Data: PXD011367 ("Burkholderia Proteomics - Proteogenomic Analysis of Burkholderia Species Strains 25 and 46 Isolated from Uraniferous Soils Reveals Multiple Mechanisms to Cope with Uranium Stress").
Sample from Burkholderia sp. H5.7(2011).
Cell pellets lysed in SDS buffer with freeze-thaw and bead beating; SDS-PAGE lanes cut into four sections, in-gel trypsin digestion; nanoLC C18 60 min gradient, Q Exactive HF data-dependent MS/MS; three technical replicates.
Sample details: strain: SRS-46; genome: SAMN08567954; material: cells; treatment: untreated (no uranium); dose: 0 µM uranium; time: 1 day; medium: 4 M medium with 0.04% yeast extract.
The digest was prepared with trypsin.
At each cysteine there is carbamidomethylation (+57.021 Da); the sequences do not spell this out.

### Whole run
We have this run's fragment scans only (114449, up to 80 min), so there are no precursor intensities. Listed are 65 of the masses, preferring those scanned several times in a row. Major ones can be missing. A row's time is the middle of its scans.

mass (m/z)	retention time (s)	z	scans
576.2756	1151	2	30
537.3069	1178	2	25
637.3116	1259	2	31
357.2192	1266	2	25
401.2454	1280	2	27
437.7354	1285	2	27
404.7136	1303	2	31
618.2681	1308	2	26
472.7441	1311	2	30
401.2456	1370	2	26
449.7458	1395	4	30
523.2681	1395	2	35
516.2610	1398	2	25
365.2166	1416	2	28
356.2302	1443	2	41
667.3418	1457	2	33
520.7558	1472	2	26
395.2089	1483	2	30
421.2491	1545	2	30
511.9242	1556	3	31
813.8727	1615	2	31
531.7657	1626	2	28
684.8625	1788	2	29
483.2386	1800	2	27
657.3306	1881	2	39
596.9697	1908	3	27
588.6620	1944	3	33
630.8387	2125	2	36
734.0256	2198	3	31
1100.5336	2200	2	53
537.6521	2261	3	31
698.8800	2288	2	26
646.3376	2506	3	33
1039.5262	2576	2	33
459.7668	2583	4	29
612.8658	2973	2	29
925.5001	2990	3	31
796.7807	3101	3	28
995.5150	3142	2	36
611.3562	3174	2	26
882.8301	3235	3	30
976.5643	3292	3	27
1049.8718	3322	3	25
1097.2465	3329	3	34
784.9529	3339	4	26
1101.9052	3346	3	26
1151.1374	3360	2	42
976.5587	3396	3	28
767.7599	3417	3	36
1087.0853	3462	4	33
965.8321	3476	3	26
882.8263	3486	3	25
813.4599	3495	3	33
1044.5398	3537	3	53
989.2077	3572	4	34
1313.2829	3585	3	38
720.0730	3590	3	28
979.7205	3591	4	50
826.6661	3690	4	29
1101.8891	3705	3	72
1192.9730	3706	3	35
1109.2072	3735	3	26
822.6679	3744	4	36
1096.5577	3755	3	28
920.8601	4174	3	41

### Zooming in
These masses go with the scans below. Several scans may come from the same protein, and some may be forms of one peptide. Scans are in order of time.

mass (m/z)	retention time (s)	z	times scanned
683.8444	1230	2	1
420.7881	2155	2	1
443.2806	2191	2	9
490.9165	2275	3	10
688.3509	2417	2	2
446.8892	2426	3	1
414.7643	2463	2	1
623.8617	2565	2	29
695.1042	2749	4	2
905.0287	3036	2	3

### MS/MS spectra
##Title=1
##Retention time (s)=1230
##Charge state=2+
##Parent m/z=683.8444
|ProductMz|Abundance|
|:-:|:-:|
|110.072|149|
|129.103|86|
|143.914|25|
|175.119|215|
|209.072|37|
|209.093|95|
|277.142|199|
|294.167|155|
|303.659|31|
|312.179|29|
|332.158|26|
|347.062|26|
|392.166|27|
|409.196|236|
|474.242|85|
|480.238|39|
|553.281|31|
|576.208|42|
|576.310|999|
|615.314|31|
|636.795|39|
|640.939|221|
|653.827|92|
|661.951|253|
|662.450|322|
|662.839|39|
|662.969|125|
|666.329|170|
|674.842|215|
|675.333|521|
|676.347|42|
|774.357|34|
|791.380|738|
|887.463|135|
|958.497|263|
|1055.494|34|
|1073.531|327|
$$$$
Likeliest peptide: HRDAPVDVGASSR
Probability correct: 99%
Ion assignments:
175.12,y1 +R
576.31,y6
887.46,y9 +PVD
958.50,y10 +A
1073.53,y11 +D
615.31,y12(2+) +R
294.17,b2 +HR
409.20,b3 +D
480.24,b4 +A
676.35,b6 +PV
791.38,b7 +D
474.24,b9(2+) +VG
553.28,b11(2+) +AS
332.16,y3-NH3
1055.49,y11-H2O
277.14,b2-NH3
392.17,b3-NH3
774.36,b7-NH3
674.84,precursor-H2O(2+)
675.33,precursor-NH3(2+)
110.07,H immonium

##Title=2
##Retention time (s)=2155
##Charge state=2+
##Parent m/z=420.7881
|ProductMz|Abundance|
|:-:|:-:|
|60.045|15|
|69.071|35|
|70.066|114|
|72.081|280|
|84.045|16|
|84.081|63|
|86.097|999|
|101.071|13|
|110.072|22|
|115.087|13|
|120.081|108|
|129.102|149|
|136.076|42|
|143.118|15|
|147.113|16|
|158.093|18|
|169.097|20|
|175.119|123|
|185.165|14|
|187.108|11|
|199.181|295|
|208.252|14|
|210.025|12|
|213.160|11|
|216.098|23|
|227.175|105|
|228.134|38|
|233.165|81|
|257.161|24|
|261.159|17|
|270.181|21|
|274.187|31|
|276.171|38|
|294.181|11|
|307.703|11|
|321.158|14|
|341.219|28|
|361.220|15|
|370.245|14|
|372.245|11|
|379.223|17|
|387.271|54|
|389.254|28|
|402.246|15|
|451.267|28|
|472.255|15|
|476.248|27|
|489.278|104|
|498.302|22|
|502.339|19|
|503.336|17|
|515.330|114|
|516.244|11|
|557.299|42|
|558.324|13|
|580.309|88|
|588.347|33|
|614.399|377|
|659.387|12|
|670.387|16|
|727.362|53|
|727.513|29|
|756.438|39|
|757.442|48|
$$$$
Likeliest peptide: LIVQLVR
Probability correct: 80%
Close rivals: other (confidence 20%)
Ion assignments:
175.12,y1 +R
274.19,y2 +V
387.27,y3 +L
515.33,y4 +Q
614.40,y5 +V
307.70,y5(2+)
227.18,b2 +LI
158.09,y1-NH3
257.16,y2-NH3
370.25,y3-NH3
498.30,y4-NH3
199.18,a2
185.17,internal IV-CO
213.16,internal IV
228.13,internal VQ
341.22,internal IVQ
72.08,V immonium
84.05,Q-NH3 immonium
86.10,L/I immonium
101.07,Q immonium

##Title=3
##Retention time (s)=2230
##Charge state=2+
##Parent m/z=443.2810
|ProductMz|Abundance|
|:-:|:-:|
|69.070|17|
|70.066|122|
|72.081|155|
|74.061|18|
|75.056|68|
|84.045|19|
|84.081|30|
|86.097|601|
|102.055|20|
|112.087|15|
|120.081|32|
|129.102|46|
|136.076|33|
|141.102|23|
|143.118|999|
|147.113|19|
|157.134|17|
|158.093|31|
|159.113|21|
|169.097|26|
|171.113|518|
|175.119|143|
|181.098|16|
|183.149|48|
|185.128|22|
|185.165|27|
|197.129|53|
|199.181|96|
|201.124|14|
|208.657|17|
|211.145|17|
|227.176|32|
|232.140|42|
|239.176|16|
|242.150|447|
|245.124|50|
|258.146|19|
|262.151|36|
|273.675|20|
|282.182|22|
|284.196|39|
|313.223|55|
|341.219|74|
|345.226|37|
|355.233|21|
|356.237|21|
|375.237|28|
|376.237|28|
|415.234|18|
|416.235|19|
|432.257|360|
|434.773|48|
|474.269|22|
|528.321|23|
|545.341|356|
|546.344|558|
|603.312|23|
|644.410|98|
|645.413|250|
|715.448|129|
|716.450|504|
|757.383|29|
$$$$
Likeliest peptide: GIAVLGLSR
Probability correct: 99%
Ion assignments:
175.12,y1 +R
262.15,y2 +S
375.24,y3 +L
432.26,y4 +G
545.34,y5 +L
644.41,y6 +V
715.45,y7 +A
171.11,b2 +GI
242.15,b3 +A
341.22,b4 +V
158.09,y1-NH3
245.12,y2-NH3
415.23,y4-NH3
143.12,a2
313.22,a4
157.13,internal IA-CO
185.13,internal IA
201.12,internal LS
258.15,internal GLS
284.20,internal IAV
72.08,V immonium
86.10,L/I immonium
112.09,R-NH3 immonium

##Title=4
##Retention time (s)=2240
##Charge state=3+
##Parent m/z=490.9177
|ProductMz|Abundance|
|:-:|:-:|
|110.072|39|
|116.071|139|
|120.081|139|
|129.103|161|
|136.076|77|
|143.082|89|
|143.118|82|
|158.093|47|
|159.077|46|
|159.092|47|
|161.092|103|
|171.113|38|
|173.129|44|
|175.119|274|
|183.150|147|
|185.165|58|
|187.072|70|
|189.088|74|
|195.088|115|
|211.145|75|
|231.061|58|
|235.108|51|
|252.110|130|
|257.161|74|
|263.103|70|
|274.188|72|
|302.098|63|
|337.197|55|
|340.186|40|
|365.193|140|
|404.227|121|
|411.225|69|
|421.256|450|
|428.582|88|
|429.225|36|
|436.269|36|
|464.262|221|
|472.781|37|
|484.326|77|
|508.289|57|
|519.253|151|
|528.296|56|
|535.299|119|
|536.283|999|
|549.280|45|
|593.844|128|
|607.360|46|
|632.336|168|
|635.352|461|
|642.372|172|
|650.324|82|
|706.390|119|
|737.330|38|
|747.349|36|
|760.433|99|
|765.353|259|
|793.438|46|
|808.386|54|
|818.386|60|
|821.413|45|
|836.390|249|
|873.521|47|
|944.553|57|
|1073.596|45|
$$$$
Likeliest peptide: GHGLVADDAVDFVR
Probability correct: 99%
Ion assignments:
175.12,y1 +R
274.19,y2 +V
421.26,y3 +F
536.28,y4 +D
635.35,y5 +V
706.39,y6 +A
821.41,y7 +D
195.09,b2 +GH
252.11,b3 +G
365.19,b4 +L
464.26,b5 +V
535.30,b6 +A
650.32,b7 +D
765.35,b8 +D
836.39,b9 +A
158.09,y1-NH3
257.16,y2-NH3
404.23,y3-NH3
519.25,y4-NH3
747.35,b8-H2O
818.39,b9-H2O
337.20,a4
436.27,a5
143.12,internal GL-CO
159.08,internal AD-CO
171.11,internal GL
187.07,internal AD
231.06,internal DD
235.11,internal DF-CO
263.10,internal DF
302.10,internal ADD
110.07,H immonium
120.08,F immonium

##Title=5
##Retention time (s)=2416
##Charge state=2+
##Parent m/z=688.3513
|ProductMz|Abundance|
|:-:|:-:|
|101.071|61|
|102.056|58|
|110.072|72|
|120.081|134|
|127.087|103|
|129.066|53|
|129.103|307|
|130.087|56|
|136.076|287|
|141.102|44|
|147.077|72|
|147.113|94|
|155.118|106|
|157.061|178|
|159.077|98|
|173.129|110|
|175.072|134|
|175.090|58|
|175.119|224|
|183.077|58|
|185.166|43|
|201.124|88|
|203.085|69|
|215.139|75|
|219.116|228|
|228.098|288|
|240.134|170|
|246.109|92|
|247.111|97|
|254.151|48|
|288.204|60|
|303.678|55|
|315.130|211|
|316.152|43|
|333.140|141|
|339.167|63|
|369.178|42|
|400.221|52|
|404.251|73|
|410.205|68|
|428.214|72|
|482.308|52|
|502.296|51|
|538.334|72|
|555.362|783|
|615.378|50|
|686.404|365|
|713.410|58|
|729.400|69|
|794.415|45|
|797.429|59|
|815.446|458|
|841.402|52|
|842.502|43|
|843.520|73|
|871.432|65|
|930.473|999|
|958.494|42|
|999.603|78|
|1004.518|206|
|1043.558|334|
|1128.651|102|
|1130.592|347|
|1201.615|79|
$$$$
Likeliest peptide: SSASLDEMPGLIR
Probability correct: 99%
Ion assignments:
175.12,y1 +R
288.20,y2 +I
555.36,y5 +PGL
686.40,y6 +M
815.45,y7 +E
930.47,y8 +D
1043.56,y9 +L
1130.59,y10 +S
175.07,b2 +SS
246.11,b3 +A
333.14,b4 +S
538.33,y5-NH3
797.43,y7-H2O
157.06,b2-H2O
228.10,b3-H2O
315.13,b4-H2O
428.21,b5-H2O
147.08,a2
159.08,internal SA
173.13,internal SL-CO
201.12,internal SL
316.15,internal SLD
102.06,E immonium

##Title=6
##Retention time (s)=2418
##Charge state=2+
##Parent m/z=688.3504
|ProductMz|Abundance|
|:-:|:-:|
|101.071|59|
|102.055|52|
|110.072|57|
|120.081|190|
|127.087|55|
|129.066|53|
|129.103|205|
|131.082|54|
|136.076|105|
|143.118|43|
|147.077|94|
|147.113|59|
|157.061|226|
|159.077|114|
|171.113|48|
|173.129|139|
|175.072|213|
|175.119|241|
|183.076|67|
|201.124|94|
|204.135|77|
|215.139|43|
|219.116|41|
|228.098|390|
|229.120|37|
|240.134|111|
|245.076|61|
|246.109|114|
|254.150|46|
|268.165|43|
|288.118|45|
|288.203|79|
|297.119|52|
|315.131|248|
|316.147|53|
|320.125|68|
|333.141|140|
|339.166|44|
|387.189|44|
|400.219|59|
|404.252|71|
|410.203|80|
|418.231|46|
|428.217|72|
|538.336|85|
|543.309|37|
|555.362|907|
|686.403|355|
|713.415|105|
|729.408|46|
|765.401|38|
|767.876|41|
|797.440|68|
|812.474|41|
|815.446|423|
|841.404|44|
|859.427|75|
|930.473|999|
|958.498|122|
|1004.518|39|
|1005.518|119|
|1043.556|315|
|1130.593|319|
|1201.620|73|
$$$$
The same precursor as scan 5 and at about the same time. Recurring here: that scan's y1, y2, y5, y6, y7, y8, y9 and y10.
Likeliest peptide: SSASLDEMPGLIR
Probability correct: 99%
Ion assignments:
175.12,y1 +R
288.20,y2 +I
555.36,y5 +PGL
686.40,y6 +M
815.45,y7 +E
930.47,y8 +D
1043.56,y9 +L
1130.59,y10 +S
1201.62,y11 +A
175.07,b2 +SS
246.11,b3 +A
333.14,b4 +S
538.34,y5-NH3
797.44,y7-H2O
157.06,b2-H2O
228.10,b3-H2O
315.13,b4-H2O
428.22,b5-H2O
147.08,a2
131.08,internal SA-CO
143.12,internal GL-CO
159.08,internal SA
171.11,internal GL
173.13,internal SL-CO
201.12,internal SL
229.12,internal LD
245.08,internal DE
268.17,internal PGL
387.19,internal ASLD
102.06,E immonium

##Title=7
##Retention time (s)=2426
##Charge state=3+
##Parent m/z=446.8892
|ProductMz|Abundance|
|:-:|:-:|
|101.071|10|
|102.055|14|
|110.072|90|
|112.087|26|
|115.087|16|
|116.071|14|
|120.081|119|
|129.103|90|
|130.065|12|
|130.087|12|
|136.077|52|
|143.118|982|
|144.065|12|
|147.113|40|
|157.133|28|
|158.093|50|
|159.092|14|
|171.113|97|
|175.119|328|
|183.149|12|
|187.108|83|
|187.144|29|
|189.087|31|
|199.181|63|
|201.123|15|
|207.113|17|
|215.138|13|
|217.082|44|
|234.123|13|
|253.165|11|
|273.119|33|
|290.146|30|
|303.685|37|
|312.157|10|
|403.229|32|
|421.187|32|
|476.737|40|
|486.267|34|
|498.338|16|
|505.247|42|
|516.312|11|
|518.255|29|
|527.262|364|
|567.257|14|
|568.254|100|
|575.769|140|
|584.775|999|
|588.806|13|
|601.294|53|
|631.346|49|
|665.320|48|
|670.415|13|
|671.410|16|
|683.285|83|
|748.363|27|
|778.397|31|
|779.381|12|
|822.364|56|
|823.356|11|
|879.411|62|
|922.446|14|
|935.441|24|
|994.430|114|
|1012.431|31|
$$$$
Likeliest peptide: GIDTLRDFMDR
Probability correct: 99%
Ion assignments:
175.12,y1 +R
290.15,y2 +D
421.19,y3 +M
568.25,y4 +F
683.29,y5 +D
476.74,y7(2+) +LR
527.26,y8(2+) +T
584.78,y9(2+) +D
171.11,b2 +GI
158.09,y1-NH3
273.12,y2-NH3
822.36,y6-NH3
935.44,y7-NH3
518.26,y8-H2O(2+)
575.77,y9-H2O(2+)
143.12,a2
187.14,internal TL-CO
189.09,internal DT-CO
215.14,internal TL
217.08,internal DT
486.27,internal DTLR
112.09,R-NH3 immonium
120.08,F immonium

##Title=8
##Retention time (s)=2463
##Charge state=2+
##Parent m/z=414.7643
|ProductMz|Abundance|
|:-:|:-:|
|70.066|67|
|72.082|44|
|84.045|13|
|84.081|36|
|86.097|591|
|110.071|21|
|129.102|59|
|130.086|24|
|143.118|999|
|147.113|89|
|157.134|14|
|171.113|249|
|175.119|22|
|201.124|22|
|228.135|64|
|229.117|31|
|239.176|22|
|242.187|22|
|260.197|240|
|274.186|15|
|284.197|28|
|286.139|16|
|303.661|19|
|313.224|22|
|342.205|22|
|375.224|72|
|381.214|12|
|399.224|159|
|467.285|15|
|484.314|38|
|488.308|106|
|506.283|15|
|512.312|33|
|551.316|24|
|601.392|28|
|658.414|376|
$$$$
Likeliest peptide: GLGLLDIK
Probability correct: 99%
Ion assignments:
147.11,y1 +K
260.20,y2 +I
375.22,y3 +D
488.31,y4 +L
601.39,y5 +L
658.41,y6 +G
171.11,b2 +GL
228.14,b3 +G
129.10,y1-H2O
130.09,y1-NH3
242.19,y2-H2O
551.32,b6-H2O
143.12,a2
201.12,internal LD-CO
229.12,internal LD
284.20,internal LGL
342.21,internal LLD
399.22,internal GLLD
84.08,K-NH3 immonium
86.10,L/I immonium

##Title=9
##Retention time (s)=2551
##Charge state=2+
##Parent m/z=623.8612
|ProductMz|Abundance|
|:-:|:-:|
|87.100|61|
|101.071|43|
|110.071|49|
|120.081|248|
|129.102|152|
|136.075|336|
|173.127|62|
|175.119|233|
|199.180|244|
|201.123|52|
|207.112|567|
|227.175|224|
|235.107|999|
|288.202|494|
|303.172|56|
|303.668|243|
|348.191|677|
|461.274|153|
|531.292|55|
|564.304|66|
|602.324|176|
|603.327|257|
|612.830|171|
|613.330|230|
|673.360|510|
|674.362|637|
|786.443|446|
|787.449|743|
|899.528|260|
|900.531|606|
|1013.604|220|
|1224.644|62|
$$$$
Likeliest peptide: unassigned

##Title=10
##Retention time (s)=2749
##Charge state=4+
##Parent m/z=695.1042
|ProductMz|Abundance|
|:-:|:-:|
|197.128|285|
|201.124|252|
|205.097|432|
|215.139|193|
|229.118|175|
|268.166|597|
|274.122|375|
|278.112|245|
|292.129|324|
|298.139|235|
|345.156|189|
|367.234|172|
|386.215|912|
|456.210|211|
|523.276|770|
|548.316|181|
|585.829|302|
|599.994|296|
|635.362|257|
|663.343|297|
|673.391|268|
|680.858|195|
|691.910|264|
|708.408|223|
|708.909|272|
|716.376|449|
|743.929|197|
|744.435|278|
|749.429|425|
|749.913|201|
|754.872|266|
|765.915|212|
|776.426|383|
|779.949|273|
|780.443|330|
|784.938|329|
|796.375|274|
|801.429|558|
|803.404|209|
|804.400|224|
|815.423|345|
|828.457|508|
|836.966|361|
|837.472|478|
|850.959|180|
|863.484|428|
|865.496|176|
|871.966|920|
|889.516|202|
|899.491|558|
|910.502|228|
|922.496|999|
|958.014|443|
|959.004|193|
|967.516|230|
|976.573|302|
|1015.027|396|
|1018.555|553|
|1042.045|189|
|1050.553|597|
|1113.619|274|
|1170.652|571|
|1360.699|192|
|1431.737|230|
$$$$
Likeliest peptide: GFSADTVANATSSADLVGHLNLIHPNR
Probability correct: 99%
Ion assignments:
386.22,y3 +PNR
523.28,y4 +H
863.48,y7 +NLI
976.57,y8 +L
1113.62,y9 +H
1170.65,y10 +G
585.83,y10(2+)
635.36,y11(2+) +V
691.91,y12(2+) +L
784.94,y14(2+) +AD
828.46,y15(2+) +S
871.97,y16(2+) +S
922.50,y17(2+) +T
958.01,y18(2+) +A
1015.03,y19(2+) +N
1050.55,y20(2+) +A
1360.70,y26(2+)
205.10,b2 +GF
292.13,b3 +S
776.43,y14-NH3(2+)
1042.05,y20-NH3(2+)
274.12,b3-H2O
345.16,b4-H2O
201.12,internal TV
229.12,internal DL
Further peaks fit a co-eluting peptide: ATLPVAVAGDGIEIIDSTGKR [z=3] - y5 548.32, y6 663.34, y8 889.52, y9 1018.56, y14 1431.74

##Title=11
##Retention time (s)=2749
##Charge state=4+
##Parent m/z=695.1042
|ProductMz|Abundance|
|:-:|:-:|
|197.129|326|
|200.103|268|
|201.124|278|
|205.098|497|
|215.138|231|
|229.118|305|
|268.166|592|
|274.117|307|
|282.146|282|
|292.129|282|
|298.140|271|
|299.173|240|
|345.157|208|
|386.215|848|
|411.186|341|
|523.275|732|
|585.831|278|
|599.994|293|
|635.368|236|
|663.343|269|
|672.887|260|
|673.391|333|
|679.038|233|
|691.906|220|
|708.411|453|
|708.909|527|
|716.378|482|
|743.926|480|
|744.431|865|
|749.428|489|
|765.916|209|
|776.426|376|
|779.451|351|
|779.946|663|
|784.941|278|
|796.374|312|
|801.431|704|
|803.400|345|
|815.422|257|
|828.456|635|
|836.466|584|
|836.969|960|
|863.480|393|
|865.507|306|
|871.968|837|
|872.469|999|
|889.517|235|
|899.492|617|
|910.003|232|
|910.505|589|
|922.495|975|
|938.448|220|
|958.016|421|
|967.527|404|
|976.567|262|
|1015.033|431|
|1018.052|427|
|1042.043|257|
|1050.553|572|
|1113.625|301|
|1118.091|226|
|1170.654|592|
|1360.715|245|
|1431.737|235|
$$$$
Same precursor as scan 10 and at about the same time. Shared peaks include scan 10's y14(2+), y15(2+), y16(2+), y17(2+), y18(2+), y19(2+), y20(2+) and y26(2+).
Likeliest peptide: GFSADTVANATSSADLVGHLNLIHPNR
Probability correct: 99%
Ion assignments:
386.22,y3 +PNR
523.28,y4 +H
863.48,y7 +NLI
976.57,y8 +L
1113.63,y9 +H
1170.65,y10 +G
585.83,y10(2+)
635.37,y11(2+) +V
691.91,y12(2+) +L
784.94,y14(2+) +AD
828.46,y15(2+) +S
871.97,y16(2+) +S
922.50,y17(2+) +T
958.02,y18(2+) +A
1015.03,y19(2+) +N
1050.55,y20(2+) +A
1360.72,y26(2+)
205.10,b2 +GF
292.13,b3 +S
776.43,y14-NH3(2+)
1042.04,y20-NH3(2+)
274.12,b3-H2O
345.16,b4-H2O
872.47,y16(2+) M+1

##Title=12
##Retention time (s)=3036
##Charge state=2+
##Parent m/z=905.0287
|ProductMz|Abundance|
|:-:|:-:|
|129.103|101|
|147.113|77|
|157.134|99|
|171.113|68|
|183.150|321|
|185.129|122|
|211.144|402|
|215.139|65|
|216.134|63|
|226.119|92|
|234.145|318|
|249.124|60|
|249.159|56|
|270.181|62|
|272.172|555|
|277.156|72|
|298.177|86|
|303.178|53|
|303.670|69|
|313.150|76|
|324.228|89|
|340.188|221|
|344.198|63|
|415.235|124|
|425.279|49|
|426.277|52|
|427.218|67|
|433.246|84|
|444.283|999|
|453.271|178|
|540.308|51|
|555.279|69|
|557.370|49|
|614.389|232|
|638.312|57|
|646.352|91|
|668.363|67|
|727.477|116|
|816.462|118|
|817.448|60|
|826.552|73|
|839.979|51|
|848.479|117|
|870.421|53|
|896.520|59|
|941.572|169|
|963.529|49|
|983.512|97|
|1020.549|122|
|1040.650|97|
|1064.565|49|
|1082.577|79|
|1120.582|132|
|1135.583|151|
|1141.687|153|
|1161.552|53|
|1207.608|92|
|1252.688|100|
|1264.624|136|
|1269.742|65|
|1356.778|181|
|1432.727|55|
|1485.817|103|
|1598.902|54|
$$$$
Likeliest peptide: LPLESQTVDVLGLPISK
Probability correct: 99%
Ion assignments:
147.11,y1 +K
234.15,y2 +S
444.28,y4 +PI
557.37,y5 +L
614.39,y6 +G
727.48,y7 +L
826.55,y8 +V
941.57,y9 +D
1141.69,y11 +TV
1269.74,y12 +Q
1356.78,y13 +S
1485.82,y14 +E
1598.90,y15 +L
848.48,y16(2+) +P
211.14,b2 +LP
324.23,b3 +L
453.27,b4 +E
540.31,b5 +S
668.36,b6 +Q
983.51,b9 +TVD
1082.58,b10 +V
1252.69,b12 +LG
129.10,y1-H2O
216.13,y2-H2O
426.28,y4-H2O
839.98,y16-NH3(2+)
1064.57,b10-H2O
183.15,a2
425.28,a4
896.52,precursor-NH3(2+)
171.11,internal LG
270.18,internal VLG
298.18,internal PIS
340.19,internal PLE
427.22,internal PLES
555.28,internal PLESQ
Further peaks fit a co-eluting peptide: AIFTLENGFGINNGTLK [z=2] - b2 185.13, b4 433.25, y6 646.35, y8 816.46, y9 963.53, y10 1020.55

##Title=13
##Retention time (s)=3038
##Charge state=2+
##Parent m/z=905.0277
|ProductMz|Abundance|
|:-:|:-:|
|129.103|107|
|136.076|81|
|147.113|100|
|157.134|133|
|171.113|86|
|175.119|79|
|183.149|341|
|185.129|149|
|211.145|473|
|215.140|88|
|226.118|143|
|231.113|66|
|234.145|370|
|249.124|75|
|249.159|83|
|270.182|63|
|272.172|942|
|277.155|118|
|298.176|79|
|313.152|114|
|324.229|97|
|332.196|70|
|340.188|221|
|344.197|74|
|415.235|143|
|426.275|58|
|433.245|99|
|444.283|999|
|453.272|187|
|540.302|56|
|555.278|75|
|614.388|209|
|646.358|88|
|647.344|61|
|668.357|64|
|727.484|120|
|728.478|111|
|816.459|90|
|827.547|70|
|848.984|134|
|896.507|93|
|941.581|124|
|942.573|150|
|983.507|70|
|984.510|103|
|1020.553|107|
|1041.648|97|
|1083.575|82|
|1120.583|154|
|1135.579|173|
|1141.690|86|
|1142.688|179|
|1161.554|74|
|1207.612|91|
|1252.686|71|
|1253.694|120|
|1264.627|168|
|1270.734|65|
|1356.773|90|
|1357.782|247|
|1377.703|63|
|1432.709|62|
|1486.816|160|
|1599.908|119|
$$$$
The same precursor as scan 12 and at about the same time. Recurring here: that scan's b9, b12, y1, y2, y4, y6, y11 and y13.
Likeliest peptide: LPLESQTVDVLGLPISK
Probability correct: 99%
Ion assignments:
147.11,y1 +K
234.15,y2 +S
444.28,y4 +PI
614.39,y6 +GL
1141.69,y11
1356.77,y13 +SQ
211.15,b2 +LP
324.23,b3 +L
453.27,b4 +E
540.30,b5 +S
668.36,b6 +Q
983.51,b9 +TVD
1252.69,b12 +VLG
129.10,y1-H2O
426.28,y4-H2O
183.15,a2
896.51,precursor-NH3(2+)
270.18,internal VLG
298.18,internal PIS
340.19,internal PLE
555.28,internal PLESQ
Further peaks fit a co-eluting peptide: AIFTLENGFGINNGTLK [z=2] - b2 185.13, b3 332.20, b4 433.25, y6 646.36, y8 816.46, y10 1020.55

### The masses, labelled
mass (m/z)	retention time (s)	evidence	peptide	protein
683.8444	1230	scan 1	HRDAPVDVGASSR	Nucleotide-binding protein (A0A117WW80)
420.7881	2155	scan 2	LIVQLVR (uncertain)	hprK, if the peptide is right
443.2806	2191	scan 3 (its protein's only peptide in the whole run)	GIAVLGLSR	Short-chain dehydrogenase (A0AAW3MUW4) (rests on one peptide)
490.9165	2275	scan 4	GHGLVADDAVDFVR	hprK
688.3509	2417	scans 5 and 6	SSASLDEMPGLIR	Nucleotide-binding protein (A0A117WW80)
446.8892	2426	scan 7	GIDTLRDFMDR	hprK
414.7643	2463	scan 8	GLGLLDIK	hprK
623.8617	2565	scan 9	unassigned	-
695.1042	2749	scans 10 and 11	GFSADTVANATSSADLVGHLNLIHPNR	hprK
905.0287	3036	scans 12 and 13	LPLESQTVDVLGLPISK	hprK

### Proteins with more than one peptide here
- Scans 1, 5 and 6: 2 peptides of Nucleotide-binding protein (WI38_17480, A0A117WW80, Burkholderia ubonensis). These scans cover residues 60-72 and 282-294 of its 302 residues.
- Scans 4, 7, 8, 10, 11, 12 and 13: 5 peptides of HPr kinase/phosphorylase (hprK, A0A102P0I5, Burkholderia ubonensis). These scans cover residues 33-59, 178-191, 213-220, 251-267 and 295-305 of its 322 residues. Scan 2 may belong here too.